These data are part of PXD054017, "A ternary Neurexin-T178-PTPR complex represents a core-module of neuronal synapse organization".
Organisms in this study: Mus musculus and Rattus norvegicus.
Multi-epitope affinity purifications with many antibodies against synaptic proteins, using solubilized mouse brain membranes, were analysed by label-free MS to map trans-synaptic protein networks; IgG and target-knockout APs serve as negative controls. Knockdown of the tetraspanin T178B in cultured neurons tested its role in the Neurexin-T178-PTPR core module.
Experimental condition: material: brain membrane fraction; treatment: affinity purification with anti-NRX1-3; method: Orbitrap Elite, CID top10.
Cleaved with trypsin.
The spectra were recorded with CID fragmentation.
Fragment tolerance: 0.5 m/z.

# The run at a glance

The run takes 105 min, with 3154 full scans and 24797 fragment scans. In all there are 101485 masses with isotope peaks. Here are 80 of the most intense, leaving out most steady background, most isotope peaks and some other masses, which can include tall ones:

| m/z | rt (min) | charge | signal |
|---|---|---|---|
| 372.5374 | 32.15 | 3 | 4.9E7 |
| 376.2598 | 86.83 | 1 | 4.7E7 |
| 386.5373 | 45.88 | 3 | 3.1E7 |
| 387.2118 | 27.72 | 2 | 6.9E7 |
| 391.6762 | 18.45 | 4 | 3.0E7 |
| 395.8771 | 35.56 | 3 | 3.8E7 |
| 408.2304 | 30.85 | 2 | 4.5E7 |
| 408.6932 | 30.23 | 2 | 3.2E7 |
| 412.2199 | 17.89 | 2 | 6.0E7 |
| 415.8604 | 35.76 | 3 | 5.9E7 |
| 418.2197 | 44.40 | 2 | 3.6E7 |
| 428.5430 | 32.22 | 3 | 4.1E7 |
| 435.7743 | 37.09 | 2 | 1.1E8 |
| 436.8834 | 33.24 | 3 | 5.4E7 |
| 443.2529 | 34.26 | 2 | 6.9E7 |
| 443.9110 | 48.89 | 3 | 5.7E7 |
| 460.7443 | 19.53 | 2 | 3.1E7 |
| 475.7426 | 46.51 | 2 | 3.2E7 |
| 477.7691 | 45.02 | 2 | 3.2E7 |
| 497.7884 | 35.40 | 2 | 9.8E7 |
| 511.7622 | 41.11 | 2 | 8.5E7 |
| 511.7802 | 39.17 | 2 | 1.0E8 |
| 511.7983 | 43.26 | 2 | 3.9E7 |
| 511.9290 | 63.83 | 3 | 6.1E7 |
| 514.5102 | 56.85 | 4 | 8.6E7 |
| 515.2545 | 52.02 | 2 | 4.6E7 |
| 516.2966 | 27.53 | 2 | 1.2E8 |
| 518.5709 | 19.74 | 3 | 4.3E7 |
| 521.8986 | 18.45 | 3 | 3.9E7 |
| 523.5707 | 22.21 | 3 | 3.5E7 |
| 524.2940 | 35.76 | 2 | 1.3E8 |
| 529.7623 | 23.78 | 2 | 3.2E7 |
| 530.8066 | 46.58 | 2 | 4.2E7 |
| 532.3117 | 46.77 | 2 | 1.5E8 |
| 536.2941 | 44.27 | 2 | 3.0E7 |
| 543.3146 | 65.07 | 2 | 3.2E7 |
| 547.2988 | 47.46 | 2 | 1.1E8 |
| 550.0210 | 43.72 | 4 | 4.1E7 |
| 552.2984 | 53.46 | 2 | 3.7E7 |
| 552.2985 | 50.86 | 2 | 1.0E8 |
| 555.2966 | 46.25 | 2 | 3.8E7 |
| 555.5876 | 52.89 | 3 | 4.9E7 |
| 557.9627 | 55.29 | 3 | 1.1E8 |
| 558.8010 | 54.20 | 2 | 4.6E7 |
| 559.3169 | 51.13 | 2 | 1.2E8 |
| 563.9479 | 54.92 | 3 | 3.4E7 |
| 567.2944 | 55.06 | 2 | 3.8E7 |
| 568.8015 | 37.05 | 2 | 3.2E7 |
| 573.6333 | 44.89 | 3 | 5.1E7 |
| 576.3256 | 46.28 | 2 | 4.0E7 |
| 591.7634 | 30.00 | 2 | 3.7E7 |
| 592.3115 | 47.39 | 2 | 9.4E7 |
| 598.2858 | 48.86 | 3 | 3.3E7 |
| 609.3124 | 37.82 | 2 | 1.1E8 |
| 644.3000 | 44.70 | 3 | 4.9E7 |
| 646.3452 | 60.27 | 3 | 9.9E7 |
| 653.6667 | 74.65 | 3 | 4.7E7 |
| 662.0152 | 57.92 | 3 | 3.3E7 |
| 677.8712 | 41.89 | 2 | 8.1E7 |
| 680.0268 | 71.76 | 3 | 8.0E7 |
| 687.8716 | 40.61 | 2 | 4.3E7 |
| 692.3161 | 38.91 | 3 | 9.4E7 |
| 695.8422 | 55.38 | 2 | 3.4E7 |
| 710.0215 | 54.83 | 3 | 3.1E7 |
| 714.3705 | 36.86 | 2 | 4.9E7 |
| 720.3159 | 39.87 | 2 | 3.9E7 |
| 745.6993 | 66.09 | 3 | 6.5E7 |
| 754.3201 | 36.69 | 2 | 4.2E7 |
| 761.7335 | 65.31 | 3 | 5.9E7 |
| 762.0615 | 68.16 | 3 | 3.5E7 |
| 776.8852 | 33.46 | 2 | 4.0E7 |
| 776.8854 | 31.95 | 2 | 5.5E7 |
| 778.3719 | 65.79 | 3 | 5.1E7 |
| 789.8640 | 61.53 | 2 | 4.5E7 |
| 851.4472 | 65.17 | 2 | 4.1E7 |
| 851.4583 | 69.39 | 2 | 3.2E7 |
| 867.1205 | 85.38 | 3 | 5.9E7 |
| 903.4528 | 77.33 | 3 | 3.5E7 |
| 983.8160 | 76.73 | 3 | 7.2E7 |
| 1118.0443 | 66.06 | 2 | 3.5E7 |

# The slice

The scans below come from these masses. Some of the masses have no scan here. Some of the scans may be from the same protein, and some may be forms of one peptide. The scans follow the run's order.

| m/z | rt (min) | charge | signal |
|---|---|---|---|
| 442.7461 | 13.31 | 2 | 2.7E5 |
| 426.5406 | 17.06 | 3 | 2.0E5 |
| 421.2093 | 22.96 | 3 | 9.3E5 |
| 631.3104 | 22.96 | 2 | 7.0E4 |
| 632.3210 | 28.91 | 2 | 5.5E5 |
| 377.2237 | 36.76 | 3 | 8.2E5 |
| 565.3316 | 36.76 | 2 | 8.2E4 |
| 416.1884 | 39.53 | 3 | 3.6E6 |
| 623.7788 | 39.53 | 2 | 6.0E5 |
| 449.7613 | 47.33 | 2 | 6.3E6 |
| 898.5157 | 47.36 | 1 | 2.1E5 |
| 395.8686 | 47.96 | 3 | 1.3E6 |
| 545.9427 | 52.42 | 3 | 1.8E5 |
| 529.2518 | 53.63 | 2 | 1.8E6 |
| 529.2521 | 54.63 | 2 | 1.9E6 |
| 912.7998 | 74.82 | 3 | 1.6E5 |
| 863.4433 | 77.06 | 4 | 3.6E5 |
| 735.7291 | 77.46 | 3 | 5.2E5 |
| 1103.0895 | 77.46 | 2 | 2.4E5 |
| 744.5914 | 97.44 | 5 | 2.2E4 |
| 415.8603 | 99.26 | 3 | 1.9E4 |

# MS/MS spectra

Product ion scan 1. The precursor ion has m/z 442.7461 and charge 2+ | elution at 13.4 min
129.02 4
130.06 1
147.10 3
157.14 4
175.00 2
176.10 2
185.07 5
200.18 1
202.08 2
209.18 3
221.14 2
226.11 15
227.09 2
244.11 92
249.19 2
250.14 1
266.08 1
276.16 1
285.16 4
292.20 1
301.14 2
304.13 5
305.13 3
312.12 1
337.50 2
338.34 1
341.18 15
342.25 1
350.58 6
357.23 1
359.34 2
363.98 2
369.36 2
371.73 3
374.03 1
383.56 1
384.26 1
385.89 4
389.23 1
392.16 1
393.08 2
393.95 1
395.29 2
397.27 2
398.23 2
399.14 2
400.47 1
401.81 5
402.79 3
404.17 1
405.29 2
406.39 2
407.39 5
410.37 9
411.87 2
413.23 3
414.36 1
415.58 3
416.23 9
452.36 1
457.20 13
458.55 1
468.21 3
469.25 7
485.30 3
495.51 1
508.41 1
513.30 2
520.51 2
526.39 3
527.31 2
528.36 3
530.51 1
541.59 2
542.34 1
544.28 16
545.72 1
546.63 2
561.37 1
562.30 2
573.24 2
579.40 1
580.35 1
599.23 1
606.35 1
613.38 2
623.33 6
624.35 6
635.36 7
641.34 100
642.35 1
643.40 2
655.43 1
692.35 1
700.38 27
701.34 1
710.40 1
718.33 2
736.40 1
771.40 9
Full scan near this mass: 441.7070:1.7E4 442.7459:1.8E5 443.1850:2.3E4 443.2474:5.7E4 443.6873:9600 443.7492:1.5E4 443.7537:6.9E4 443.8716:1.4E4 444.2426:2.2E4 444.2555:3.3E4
Candidate sequences:
- LAK[+27.9949]QGDPK 0.90
Protein: Neurexin-1 (Nrxn1, Q9CS84)
Fragment assignments:
b6: 641.34
y2: 244.11
y6: 700.38
y5: 544.28
y2-H2O: 226.11
b3: 341.18
y4: 416.23
y7: 771.40
b4: 469.25
b6-NH3: 624.35
b6-H2O: 623.33
b2: 185.07
a2: 157.14
y1: 147.10
a6: 613.38
y3: 359.34
b6 isotope: 642.35
y6 isotope: 701.34

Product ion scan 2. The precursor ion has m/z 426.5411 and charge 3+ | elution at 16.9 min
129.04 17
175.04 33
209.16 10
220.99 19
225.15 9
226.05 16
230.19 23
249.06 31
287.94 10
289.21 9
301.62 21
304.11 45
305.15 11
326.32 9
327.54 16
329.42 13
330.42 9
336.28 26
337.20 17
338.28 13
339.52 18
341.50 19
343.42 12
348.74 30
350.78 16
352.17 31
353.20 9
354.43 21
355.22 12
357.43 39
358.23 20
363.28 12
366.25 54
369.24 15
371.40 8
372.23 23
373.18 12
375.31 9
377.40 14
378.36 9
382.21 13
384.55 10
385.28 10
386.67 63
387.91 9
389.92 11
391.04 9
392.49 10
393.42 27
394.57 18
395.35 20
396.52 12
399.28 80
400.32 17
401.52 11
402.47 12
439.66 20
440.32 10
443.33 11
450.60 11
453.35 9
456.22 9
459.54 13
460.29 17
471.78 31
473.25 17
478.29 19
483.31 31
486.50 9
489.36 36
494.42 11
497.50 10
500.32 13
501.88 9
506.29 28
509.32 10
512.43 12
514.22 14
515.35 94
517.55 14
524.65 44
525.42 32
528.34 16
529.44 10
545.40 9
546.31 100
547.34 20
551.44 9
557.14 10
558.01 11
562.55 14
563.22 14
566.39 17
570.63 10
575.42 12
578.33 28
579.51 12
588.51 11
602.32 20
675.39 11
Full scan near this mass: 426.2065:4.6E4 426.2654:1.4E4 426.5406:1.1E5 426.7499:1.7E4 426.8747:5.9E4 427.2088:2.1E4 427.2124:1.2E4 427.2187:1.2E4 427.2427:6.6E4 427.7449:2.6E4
Candidate sequences:
- [-17.0265]-QHSGIGHAM[+15.9949]VNK 0.99
Protein: Neurexin-1 (Nrxn1, Q9CS84)
Fragment assignments:
y10++: 515.35
y7++ or b8++: 386.67
y9++: 471.78
b2: 249.06
b5: 506.29
y5: 578.33
b3: 336.28
b11++: 566.39
b7++: 350.78
b6: 563.22
y5 isotope: 579.51
y8++: 443.33
b10++: 509.32

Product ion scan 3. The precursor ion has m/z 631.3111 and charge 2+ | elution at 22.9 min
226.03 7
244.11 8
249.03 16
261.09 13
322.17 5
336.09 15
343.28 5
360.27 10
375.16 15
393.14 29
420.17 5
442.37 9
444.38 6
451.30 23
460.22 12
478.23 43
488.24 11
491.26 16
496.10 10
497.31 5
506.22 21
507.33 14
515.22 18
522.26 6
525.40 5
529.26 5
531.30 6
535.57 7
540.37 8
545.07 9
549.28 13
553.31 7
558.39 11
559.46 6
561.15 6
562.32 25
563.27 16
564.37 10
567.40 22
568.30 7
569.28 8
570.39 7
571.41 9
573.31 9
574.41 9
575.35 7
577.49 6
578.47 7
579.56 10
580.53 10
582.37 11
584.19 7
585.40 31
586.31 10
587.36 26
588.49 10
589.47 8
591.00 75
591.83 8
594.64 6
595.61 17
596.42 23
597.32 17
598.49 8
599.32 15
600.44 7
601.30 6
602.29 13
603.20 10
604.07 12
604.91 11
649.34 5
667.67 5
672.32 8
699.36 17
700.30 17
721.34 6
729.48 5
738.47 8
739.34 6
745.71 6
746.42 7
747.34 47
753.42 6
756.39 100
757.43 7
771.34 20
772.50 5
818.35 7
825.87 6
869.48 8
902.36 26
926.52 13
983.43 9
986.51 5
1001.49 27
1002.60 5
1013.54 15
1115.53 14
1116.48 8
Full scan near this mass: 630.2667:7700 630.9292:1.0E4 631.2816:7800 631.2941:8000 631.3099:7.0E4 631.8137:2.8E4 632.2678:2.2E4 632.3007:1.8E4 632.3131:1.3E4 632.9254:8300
Compared with scan 2, this peptide measures about 15.99 Da lighter. Shared peaks include that scan's b2, b3 and b5. Moved by the same mass: scan 2's y5 to 562.32.
Candidate sequences:
- [-17.0265]-QHSGIGHAMVNK 0.99
Protein: Neurexin-1 (Nrxn1, Q9CS84)
Fragment assignments:
y7: 756.39
a5: 478.23
b4: 393.14
b10: 1001.49
b9: 902.36
y5: 562.32
b5: 506.22
b8: 771.34
y6: 699.36
y4: 491.26
b2: 249.03
y10: 1013.54
b4-H2O: 375.16
b3: 336.09
b11: 1115.53
y9: 926.52
y2: 261.09
b5-H2O: 488.24
y3: 360.27
b10-H2O: 983.43
y8: 869.48
a7: 672.32
b11 isotope: 1116.48
y2-NH3: 244.11
y7 isotope: 757.43
b8-H2O: 753.42
y3-NH3: 343.28
b8 isotope: 772.50
b10 isotope: 1002.60

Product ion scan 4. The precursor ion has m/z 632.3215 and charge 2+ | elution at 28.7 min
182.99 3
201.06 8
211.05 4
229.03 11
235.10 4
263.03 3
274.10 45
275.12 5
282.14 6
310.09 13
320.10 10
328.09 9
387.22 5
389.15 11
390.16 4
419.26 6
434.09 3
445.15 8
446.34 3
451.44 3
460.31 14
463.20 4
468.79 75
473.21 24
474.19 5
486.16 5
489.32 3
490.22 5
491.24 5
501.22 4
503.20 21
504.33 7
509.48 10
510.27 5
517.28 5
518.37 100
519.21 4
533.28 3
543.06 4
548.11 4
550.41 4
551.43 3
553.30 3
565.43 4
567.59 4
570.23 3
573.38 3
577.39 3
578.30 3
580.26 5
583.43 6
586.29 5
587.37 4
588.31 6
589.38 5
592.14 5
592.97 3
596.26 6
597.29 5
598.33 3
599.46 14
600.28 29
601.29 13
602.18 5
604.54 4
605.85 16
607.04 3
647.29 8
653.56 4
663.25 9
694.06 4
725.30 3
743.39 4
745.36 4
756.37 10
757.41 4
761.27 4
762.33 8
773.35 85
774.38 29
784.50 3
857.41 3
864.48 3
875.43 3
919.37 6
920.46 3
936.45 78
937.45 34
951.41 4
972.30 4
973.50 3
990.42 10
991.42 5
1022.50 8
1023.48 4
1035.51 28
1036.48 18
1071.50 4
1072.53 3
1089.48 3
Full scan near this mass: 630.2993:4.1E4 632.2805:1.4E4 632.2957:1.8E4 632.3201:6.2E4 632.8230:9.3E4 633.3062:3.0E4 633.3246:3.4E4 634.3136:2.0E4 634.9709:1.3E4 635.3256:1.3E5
Candidate sequences:
- EVVYK[+27.9949]NNDVR 0.90
Protein: Neurexin-1 (Nrxn1, Q9CS84)
Fragment assignments:
y8++: 518.37
y6: 773.35
y7: 936.45
y7++: 468.79
y2: 274.10
y7 isotope: 937.45
y6 isotope: 774.38
y5-NH3: 600.28
y8: 1035.51
b4-H2O: 473.21
y4: 503.20
y8 isotope: 1036.48
y5-NH3 isotope: 601.29
b3-H2O: 310.09
b2: 229.03
y3: 389.15
y6-NH3: 756.37
b8: 990.42
b3: 328.09
a2: 201.06
b5: 647.29
y4 isotope: 504.33
y7-NH3: 919.37
b4: 491.24
b8 isotope: 991.42
y4-NH3: 486.16
b2-H2O: 211.05
b9-H2O: 1071.50
b6: 761.27
b8-H2O: 972.30
y6-NH3 isotope: 757.41
y3 isotope: 390.16
a4: 463.20
b6-H2O: 743.39
y7-NH3 isotope: 920.46
b7-H2O: 857.41
b7: 875.43
b9: 1089.48

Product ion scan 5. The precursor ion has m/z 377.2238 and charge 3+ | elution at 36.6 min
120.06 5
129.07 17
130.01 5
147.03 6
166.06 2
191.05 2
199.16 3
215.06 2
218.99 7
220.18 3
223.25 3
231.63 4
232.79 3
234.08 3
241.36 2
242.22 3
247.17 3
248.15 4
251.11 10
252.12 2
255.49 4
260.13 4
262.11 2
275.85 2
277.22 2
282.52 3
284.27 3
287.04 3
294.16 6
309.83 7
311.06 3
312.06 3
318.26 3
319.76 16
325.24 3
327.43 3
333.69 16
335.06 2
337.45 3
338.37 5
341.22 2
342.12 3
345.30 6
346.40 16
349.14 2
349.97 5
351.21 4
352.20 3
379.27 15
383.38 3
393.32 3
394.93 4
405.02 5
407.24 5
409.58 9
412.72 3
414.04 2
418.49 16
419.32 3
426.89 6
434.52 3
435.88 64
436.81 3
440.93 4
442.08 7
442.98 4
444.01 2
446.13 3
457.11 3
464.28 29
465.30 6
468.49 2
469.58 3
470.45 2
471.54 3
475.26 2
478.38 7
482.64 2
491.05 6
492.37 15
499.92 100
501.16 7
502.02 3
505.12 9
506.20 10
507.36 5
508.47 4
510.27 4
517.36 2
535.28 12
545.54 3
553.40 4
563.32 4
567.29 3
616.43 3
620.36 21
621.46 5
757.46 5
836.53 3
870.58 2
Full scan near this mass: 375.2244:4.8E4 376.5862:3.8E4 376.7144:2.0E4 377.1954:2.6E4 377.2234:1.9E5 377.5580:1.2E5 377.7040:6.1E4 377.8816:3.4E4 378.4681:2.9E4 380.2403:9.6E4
Candidate sequences:
- MKIHGVVAFK 0.99
Protein: Neurexin-1 (Nrxn1, Q9CS84)
Fragment assignments:
y9++: 499.92
y8++: 435.88
y4: 464.28
y6: 620.36
y1-H2O: 129.07
b6++ or y9+++: 333.69
b8++: 418.49
y7++: 379.27
b9++: 492.37
b8-H2O++: 409.58
y4 isotope: 465.30
y2: 294.16
y1: 147.03
y6 isotope: 621.46
Imm-F: 120.06
y7: 757.46
b4: 510.27
b2: 260.13
y5: 563.32
b8: 836.53
b5: 567.29
y8: 870.58

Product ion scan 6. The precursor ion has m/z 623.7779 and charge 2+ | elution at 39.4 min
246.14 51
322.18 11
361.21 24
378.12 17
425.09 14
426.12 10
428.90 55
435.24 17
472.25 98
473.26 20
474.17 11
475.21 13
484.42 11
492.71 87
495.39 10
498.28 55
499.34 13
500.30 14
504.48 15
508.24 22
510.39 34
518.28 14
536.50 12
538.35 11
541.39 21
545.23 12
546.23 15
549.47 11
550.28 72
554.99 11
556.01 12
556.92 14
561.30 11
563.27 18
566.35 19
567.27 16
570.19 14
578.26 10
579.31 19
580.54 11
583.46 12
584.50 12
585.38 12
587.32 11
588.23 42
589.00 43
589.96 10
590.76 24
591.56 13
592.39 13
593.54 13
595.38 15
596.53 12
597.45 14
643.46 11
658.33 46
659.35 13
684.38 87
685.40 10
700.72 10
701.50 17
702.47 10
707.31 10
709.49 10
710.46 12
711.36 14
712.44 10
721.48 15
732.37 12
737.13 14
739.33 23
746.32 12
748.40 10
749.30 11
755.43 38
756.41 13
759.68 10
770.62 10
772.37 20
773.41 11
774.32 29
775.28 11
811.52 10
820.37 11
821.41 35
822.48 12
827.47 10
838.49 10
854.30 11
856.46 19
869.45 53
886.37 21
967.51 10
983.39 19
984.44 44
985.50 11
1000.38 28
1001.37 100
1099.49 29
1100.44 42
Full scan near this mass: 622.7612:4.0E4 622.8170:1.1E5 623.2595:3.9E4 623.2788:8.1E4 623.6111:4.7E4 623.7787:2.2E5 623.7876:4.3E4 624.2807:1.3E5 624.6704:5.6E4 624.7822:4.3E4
Candidate sequences:
- FN[+0.9840]DNAWHDVK 0.99
Protein: Neurexin-1 (Nrxn1, Q9CS84) (or a close relative)
Fragment assignments:
b8: 1001.37
y8++: 492.71
y5: 684.38
y9++: 550.28
y4: 498.28
y7: 869.45
y2: 246.14
y8: 984.44
b9: 1100.44
y6: 755.43
y9: 1099.49
y3: 361.21
b7: 886.37
b8-H2O: 983.39
b5: 563.27
b3: 378.12
b5-NH3: 546.23
y4 isotope: 499.34
b4-NH3: 475.21
y6 isotope: 756.41
b5-H2O: 545.23
y8 isotope: 985.50
b6: 749.30
y5 isotope: 685.40

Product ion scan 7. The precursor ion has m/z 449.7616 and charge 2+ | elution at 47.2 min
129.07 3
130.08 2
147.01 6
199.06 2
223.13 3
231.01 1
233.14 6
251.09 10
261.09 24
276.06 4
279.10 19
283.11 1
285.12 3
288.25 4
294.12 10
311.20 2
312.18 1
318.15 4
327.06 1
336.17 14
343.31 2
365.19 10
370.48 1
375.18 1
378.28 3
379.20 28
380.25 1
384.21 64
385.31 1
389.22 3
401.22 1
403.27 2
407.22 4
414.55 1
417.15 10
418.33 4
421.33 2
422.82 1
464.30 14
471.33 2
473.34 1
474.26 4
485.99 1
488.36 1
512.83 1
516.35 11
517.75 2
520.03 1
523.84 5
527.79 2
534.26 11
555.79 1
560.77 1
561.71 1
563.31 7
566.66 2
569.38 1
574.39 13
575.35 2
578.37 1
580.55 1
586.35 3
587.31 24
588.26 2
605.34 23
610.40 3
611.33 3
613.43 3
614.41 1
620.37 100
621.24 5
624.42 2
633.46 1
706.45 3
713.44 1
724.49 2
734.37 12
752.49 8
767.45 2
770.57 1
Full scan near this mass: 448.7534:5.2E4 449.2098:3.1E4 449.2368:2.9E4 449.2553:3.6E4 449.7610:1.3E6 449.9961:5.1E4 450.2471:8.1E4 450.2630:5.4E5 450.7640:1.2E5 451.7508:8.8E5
Against scan 5, the neutral mass is about 231.14 Da lighter. The peaks in common include that scan's y1, y2, y4, y5, y6 and y7++. Moved by the same mass: that scan's b4 to 279.10 (b2 here), b5 to 336.17 (b3 here), b8 to 605.34 (b6 here).
Candidate sequences:
- [+27.9949]-IHGVVAFK 0.90
Protein: Neurexin-1 (Nrxn1, Q9CS84)
Fragment assignments:
y6: 620.37
y7++: 379.20
b2-H2O: 261.09
b6-H2O: 587.31
b6: 605.34
b2: 279.10
y4: 464.30
b3: 336.17
b7-H2O: 734.37
b5: 534.26
b5-H2O: 516.35
y2: 294.12
a2: 251.09
y3: 365.19
b4-H2O: 417.15
b7: 752.49
y5: 563.31
y1: 147.01
y6 isotope: 621.24
y2-H2O: 276.06
a4: 407.22
b3-H2O: 318.15
y1-H2O: 129.07
b6-H2O isotope: 588.26

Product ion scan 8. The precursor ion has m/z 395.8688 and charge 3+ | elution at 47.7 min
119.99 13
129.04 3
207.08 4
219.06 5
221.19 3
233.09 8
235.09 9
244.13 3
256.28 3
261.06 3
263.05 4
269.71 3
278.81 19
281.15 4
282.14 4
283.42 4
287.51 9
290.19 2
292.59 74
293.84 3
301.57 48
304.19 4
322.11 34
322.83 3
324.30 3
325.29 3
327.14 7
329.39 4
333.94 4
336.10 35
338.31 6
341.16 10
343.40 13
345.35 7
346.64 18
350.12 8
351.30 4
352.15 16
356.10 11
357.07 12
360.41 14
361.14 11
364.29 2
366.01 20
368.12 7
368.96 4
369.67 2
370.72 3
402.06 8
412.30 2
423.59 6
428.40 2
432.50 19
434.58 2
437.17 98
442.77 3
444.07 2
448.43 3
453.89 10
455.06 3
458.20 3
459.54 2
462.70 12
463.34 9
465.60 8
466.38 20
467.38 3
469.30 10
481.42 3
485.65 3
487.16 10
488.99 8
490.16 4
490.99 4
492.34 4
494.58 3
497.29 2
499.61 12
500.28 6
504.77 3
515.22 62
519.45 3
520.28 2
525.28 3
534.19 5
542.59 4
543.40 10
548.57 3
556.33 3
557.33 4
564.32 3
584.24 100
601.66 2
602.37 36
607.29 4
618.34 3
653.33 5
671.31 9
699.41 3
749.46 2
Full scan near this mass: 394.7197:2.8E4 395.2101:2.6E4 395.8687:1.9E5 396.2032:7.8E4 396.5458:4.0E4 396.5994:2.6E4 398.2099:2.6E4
Candidate sequences:
- KTGS[+27.9949]ISFDFR 0.40
- KTGSIS[+27.9949]FDFR 0.20
- KT[+27.9949]GSISFDFR 0.15
- K[+27.9949]TGSISFDFR 0.05
Protein: Neurexin-1 (Nrxn1, Q9CS84), if the peptide is right
Fragment assignments, taking the likeliest candidate:
y4: 584.24
y3: 437.17
y4++ or b6-H2O++: 292.59
b5: 515.22
b6++: 301.57
b6: 602.37
y5++: 336.10
y2: 322.11
Imm-F: 119.99
y5: 671.31

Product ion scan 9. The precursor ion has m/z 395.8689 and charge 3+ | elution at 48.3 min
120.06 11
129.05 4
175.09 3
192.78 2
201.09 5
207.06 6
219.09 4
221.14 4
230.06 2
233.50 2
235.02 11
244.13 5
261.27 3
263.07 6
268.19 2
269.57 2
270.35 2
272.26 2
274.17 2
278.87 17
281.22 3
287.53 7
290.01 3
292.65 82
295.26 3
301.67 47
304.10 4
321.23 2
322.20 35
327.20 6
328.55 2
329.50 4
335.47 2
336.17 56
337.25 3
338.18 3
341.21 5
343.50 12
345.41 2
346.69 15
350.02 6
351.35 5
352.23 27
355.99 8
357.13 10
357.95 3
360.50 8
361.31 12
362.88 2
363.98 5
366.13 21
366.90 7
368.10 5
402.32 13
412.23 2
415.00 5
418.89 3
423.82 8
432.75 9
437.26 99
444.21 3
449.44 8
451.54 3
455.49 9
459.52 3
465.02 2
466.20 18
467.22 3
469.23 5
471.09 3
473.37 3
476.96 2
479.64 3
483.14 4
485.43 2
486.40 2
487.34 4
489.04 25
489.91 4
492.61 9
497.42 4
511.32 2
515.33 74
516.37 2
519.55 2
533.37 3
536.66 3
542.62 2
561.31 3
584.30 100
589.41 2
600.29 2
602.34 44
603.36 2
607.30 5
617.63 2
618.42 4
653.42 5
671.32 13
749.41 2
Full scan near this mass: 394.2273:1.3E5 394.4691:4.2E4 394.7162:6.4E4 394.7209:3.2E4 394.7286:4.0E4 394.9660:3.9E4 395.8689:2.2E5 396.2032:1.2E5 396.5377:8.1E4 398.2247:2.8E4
Candidate sequences:
- KTGS[+27.9949]ISFDFR 0.75
Protein: Neurexin-1 (Nrxn1, Q9CS84), if the peptide is right
Fragment assignments:
y4: 584.30
y3: 437.26
y4++ or b6-H2O++: 292.65
b5: 515.33
y5++: 336.17
b6++: 301.67
b6: 602.34
y2: 322.20
b7-H2O++: 366.13
y5: 671.32
b4: 402.32
Imm-F: 120.06
b8++: 432.75
y1: 175.09
b7: 749.41
b6 isotope: 603.36
b5 isotope: 516.37
b2: 230.06

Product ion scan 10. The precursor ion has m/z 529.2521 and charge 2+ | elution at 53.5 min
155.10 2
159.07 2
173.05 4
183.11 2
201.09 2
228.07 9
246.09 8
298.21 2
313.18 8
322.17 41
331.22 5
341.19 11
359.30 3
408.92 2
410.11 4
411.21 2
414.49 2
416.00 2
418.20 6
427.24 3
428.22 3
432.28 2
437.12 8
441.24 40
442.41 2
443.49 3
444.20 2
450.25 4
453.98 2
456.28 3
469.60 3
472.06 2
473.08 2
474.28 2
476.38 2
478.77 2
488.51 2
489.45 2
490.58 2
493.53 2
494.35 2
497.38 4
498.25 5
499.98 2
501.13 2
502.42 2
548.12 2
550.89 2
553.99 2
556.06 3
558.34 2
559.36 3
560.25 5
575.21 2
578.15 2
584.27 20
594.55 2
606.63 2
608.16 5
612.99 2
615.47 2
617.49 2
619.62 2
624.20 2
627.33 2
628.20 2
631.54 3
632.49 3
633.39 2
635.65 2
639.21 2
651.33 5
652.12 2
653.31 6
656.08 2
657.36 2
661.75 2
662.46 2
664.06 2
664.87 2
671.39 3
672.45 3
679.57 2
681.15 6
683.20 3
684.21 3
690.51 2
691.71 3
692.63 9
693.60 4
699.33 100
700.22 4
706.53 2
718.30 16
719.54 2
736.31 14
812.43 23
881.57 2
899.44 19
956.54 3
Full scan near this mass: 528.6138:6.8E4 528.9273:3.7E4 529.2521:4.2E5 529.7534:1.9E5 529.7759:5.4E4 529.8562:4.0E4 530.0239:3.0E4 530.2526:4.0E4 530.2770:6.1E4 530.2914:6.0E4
Candidate sequences:
- TGSIS[+27.9949]FDFR 0.90
Protein: Neurexin-1 (Nrxn1, Q9CS84)
Fragment assignments:
y5: 699.33
y2: 322.17
y7-H2O++: 441.24
y6: 812.43
y4: 584.27
y7: 899.44
b7-H2O: 718.30
b7: 736.31
b4-H2O: 341.19
b3-H2O: 228.07
y3: 437.12
b3: 246.09
a4: 331.22
y7++: 450.25
y5 isotope: 700.22
y8: 956.54
b4: 359.30
b5-H2O: 456.28

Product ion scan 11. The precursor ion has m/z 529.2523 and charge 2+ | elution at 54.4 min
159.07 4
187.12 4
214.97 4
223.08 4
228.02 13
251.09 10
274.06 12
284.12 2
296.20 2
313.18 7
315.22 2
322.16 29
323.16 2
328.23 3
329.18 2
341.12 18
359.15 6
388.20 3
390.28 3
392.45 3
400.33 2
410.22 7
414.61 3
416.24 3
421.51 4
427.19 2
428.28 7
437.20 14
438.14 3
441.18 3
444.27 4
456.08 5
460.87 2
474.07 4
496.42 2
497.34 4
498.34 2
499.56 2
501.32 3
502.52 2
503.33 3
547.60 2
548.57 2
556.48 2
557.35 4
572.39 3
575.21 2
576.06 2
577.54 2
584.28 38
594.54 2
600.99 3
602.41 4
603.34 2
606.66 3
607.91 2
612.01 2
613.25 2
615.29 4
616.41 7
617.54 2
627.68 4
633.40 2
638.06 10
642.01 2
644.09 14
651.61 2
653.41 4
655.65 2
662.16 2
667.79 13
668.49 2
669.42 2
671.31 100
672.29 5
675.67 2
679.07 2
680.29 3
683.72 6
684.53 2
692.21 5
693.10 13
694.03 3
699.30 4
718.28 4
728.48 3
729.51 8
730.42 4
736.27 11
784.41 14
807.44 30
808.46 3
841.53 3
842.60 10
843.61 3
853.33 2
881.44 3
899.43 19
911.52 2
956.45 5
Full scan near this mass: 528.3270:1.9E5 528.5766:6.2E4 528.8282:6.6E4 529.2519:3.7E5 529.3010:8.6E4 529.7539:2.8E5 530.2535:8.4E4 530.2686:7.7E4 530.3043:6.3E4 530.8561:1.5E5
The same precursor as scan 10. A modification may sit on another residue here, which would move the fragments between the two sites. Shared peaks include that scan's b7, y2, y3, y4, y7 and y8.
Candidate sequences:
- TGS[+27.9949]ISFDFR 0.80
Protein: Neurexin-1 (Nrxn1, Q9CS84), if the peptide is right
Fragment assignments:
y5: 671.31
y4: 584.28
y2: 322.16
y7: 899.43
y6: 784.41
y3: 437.20
b3: 274.06
b7: 736.27
y5 isotope: 672.29
y8: 956.45
b2: 159.07
b7-H2O: 718.28
y3 isotope: 438.14
y7-H2O: 881.44

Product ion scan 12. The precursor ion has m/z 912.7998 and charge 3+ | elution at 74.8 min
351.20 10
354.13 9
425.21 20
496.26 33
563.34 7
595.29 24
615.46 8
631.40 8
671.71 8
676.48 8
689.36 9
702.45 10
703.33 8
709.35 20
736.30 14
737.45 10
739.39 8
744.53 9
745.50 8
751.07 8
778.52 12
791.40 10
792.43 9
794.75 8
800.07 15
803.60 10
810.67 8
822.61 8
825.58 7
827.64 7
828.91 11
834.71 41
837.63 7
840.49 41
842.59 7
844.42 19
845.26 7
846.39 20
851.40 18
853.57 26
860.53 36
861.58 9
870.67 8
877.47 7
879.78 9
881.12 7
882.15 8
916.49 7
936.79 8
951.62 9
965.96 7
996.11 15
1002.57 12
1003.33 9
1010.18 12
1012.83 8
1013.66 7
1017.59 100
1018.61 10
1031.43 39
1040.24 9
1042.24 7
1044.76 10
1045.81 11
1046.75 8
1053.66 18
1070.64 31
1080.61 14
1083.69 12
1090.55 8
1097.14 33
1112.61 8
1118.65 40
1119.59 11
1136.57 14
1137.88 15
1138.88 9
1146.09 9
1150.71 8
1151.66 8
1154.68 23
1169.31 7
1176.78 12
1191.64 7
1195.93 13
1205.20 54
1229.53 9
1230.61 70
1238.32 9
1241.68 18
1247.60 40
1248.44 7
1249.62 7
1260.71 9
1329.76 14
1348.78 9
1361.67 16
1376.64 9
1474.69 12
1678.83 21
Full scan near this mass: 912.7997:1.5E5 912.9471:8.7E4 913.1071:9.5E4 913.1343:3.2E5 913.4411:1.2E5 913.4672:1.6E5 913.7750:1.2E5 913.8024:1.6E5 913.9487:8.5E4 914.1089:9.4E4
Candidate sequences:
- KC[+57.0215]ENVATLDPITFETPESFISLPK 0.99
Protein: Neurexin-1 (Nrxn1, Q9CS84)
Fragment assignments:
y9: 1017.59
y11-NH3: 1230.61
y10: 1118.65
y11: 1247.60
b9: 1031.43
b15++: 860.53
y15++: 853.57
y19++: 1053.66
b15-H2O++: 851.40
b11: 1241.68
y10 isotope: 1119.59
y7: 791.40
b6: 702.45
y19-H2O++: 1044.76
y9 isotope: 1018.61
b22-H2O++: 1238.32
b19++: 1090.55
y13-H2O++: 739.39
b5: 631.40
y11 isotope: 1248.44
b8: 916.49

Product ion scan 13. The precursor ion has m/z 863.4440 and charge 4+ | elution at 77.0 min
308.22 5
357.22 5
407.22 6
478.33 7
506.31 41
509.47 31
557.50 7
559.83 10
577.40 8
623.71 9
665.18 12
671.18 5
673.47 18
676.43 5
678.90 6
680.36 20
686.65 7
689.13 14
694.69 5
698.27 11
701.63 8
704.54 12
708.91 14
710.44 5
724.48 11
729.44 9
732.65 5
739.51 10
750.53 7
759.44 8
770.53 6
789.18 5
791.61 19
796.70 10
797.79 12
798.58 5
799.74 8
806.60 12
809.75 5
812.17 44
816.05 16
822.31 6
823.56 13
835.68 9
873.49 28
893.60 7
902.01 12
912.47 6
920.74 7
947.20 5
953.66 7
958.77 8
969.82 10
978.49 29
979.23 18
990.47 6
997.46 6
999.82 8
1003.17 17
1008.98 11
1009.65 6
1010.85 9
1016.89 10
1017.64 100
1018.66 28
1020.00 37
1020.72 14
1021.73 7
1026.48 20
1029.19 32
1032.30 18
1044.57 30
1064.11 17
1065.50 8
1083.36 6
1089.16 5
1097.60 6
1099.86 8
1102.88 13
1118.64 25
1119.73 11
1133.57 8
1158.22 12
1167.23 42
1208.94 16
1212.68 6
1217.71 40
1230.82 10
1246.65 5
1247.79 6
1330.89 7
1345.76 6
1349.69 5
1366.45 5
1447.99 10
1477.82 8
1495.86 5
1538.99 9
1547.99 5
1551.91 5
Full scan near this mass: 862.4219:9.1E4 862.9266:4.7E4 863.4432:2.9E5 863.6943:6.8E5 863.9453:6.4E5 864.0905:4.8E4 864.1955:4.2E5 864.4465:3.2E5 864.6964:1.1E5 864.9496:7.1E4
Relative to scan 12, the neutral mass is about 714.37 Da heavier. Shared peaks include scan 12's y7, y9, y10 and y11. Shifted by that mass, divided by the ion's charge: that scan's b5 to 1345.76 (b12 here), b15++ to 1217.71 (b22++ here), b19++ to 1447.99 (b26++ here).
Candidate sequences:
- IHGVVAFKC[+47.9847]ENVATLDPITFETPESFISLPK 0.80
Protein: Neurexin-1 (Nrxn1, Q9CS84), if the peptide is right
Fragment assignments:
y9: 1017.64
b22+++: 812.17
b21++: 1167.23
b5: 506.31
b22++: 1217.71
b19-H2O++: 1020.00
b19++: 1029.19
y9++: 509.47
b18++: 978.49
y9 isotope: 1018.66
b16++: 873.49
y10: 1118.64
y7: 791.61
b28+++: 1032.30
b12++: 673.47
b15++: 816.05
b13++: 708.91
b21-H2O++: 1158.22
y6: 704.54
y10 isotope: 1119.73
b7: 724.48
y10++: 559.83
b26++: 1447.99
b28-H2O++: 1538.99
b14++: 759.44
b6: 577.40
y13-H2O: 1477.82
y5: 557.50
b24++: 1330.89
y11: 1247.79
b12: 1345.76
b4: 407.22
y3: 357.22
b11: 1246.65
y13: 1495.86
b3: 308.22
b28++: 1547.99

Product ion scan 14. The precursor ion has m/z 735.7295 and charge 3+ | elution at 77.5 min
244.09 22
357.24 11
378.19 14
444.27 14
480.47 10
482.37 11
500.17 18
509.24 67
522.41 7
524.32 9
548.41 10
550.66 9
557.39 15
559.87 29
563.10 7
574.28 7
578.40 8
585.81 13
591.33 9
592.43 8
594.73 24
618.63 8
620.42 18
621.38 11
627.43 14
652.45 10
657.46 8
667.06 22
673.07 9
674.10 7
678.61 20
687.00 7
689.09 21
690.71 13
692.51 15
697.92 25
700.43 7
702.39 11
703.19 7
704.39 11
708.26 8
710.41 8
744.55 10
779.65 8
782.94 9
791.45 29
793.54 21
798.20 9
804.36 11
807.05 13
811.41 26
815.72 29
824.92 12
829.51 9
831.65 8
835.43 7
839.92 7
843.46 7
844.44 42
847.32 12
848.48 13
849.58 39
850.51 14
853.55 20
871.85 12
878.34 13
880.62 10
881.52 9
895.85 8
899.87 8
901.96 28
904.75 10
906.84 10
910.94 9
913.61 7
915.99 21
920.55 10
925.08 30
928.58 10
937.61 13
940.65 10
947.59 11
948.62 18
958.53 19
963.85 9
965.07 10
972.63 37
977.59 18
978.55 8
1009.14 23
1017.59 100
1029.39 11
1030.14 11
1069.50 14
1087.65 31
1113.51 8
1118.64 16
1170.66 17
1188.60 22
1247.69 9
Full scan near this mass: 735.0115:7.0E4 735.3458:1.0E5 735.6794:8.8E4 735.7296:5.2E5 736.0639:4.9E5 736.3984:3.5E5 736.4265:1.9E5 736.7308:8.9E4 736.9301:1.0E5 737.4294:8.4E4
Relative to scan 12, this peptide measures about 531.21 Da lighter. The peaks in common include that scan's y7, y9, y10, y11 and y15++. Shifted by that mass, divided by the ion's charge: that scan's b9 to 500.17 (b5 here), b11 to 710.41 (b7 here), b15++ to 594.73 (b11++ here), b19++ to 824.92 (b15++ here).
Candidate sequences:
- VATLDPITFETPESFISLPK 0.99
Protein: Neurexin-1 (Nrxn1, Q9CS84)
Fragment assignments:
y9: 1017.59
y9++: 509.24
y15-H2O++: 844.44
b18-H2O++: 972.63
b10: 1087.65
b17++: 925.08
y10++: 559.87
y7: 791.45
b8: 811.41
y12++: 697.92
b11++: 594.73
y2 or a3: 244.09
b11: 1188.60
y15++: 853.55
b9: 958.53
b5: 500.17
y10: 1118.64
y5: 557.39
y4: 444.27
b10-H2O: 1069.50
b15++: 824.92
b19++: 1030.14
y6: 704.39
y3: 357.24
y8: 920.55
y11: 1247.69
y16++: 910.94
b7: 710.41

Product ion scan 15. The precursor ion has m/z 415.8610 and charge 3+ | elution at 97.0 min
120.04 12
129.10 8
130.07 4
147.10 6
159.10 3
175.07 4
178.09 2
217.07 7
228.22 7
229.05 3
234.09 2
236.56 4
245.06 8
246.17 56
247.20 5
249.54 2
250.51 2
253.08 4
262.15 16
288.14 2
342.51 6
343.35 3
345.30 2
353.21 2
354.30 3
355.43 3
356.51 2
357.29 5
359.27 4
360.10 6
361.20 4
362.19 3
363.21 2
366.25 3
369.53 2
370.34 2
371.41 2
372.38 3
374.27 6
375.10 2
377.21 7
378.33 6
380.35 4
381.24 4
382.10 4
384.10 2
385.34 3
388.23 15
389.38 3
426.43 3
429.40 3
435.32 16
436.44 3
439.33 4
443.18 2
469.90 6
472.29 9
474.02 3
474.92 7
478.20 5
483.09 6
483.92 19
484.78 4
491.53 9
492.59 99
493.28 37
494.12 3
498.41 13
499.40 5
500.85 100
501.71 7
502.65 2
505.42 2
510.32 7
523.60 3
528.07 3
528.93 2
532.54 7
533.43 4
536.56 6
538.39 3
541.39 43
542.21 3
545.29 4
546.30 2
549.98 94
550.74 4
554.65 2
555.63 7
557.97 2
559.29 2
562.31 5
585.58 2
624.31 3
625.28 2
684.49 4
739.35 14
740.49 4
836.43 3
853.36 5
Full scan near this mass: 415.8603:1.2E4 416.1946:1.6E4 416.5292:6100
Relative to scan 6, the neutral mass is about 0.98 Da lighter. Recurring here: scan 6's y2, y4, y5, y8++ and y9++.
Candidate sequences:
- FNDNAWHDVK 0.99
Protein: Neurexin-1 (Nrxn1, Q9CS84) (or a close relative)
Fragment assignments:
b8++: 500.85
y8++: 492.59
y9++: 549.98
y2: 246.17
y8-H2O++: 483.92
y7++: 435.32
b2: 262.15
y4: 498.41
Imm-F: 120.04
b4 or b8-H2O++: 491.53
b3: 377.21
y1: 147.10
y4 isotope: 499.40
b5: 562.31
y5: 684.49
Imm-W: 159.10

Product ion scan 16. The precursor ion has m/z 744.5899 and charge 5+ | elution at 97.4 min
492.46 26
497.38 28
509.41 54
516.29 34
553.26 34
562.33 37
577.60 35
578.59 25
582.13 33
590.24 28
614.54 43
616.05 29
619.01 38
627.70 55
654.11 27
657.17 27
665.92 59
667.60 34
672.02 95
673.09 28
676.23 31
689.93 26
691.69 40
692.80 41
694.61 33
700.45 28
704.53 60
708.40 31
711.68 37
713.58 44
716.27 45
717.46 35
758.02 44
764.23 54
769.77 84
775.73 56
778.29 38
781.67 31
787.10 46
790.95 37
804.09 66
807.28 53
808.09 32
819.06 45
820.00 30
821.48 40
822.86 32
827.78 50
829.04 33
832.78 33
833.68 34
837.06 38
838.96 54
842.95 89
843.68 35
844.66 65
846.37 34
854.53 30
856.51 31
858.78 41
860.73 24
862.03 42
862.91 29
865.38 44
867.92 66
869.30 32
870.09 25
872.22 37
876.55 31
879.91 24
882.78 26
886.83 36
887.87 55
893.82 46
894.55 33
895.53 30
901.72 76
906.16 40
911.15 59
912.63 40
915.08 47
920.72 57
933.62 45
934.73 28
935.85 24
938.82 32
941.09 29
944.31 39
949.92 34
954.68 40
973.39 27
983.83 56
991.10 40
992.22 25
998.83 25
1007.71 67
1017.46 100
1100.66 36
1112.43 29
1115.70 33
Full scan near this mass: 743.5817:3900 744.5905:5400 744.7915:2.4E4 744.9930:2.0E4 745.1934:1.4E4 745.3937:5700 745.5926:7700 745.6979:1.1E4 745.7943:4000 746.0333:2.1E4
Relative to scan 14, the neutral mass is about 1513.75 Da heavier. Recurring here: scan 14's y6, y8 and y16++.
Candidate sequences:
- MKIHGVVAFKC[+57.0215]ENVATLDPITFETPESFISLPK 0.90
Protein: Neurexin-1 (Nrxn1, Q9CS84)
Fragment assignments:
b18++: 1007.71
y6: 704.53
y16++: 911.15
y8: 920.72
b16++: 893.82
b17-H2O++: 941.09
b9++ or b4-H2O: 492.46
b18-H2O++: 998.83

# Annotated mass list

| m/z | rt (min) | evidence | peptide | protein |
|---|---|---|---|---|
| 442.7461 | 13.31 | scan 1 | LAK[+27.9949]QGDPK | Nrxn1 |
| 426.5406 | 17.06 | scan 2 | [-17.0265]-QHSGIGHAM[+15.9949]VNK | Nrxn1 |
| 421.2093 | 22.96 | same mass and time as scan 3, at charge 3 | [-17.0265]-QHSGIGHAMVNK | Nrxn1 |
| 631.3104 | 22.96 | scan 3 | [-17.0265]-QHSGIGHAMVNK | Nrxn1 |
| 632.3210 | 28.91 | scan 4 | EVVYK[+27.9949]NNDVR | Nrxn1 |
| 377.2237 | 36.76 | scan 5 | MKIHGVVAFK | Nrxn1 |
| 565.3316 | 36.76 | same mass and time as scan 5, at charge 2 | MKIHGVVAFK | Nrxn1 |
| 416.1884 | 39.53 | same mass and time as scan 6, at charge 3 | FN[+0.9840]DNAWHDVK | Nrxn1 (or a close relative) |
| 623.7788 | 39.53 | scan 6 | FN[+0.9840]DNAWHDVK | Nrxn1 (or a close relative) |
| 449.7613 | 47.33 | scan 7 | [+27.9949]-IHGVVAFK | Nrxn1 |
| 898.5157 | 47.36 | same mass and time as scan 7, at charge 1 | [+27.9949]-IHGVVAFK | Nrxn1 |
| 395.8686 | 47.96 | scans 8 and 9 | KTGS[+27.9949]ISFDFR (uncertain) | Nrxn1, if the peptide is right |
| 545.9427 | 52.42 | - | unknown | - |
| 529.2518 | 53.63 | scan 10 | TGSIS[+27.9949]FDFR | Nrxn1 |
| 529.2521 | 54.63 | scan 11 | TGS[+27.9949]ISFDFR (uncertain) | Nrxn1, if the peptide is right |
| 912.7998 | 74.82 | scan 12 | KC[+57.0215]ENVATLDPITFETPESFISLPK | Nrxn1 |
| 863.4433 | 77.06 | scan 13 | IHGVVAFKC[+47.9847]ENVATLDPITFETPESFISLPK (uncertain) | Nrxn1, if the peptide is right |
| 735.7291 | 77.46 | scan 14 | VATLDPITFETPESFISLPK | Nrxn1 |
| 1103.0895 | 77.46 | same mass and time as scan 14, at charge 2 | VATLDPITFETPESFISLPK | Nrxn1 |
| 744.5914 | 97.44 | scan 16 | MKIHGVVAFKC[+57.0215]ENVATLDPITFETPESFISLPK | Nrxn1 |
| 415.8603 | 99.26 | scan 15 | FNDNAWHDVK | Nrxn1 (or a close relative) |

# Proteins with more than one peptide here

- Scans 1, 2, 3, 4, 5, 6, 7, 10, 12, 14, 15 and 16: 10 peptides of Neurexin-1 (Nrxn1, Q9CS84). These scans cover residues 362-371, 378-389, 447-456, 462-502 and 508-516 of its 1514 residues. 1 of the peptides could also come from a close relative. Scans 8, 9, 11 and 13 may belong here too.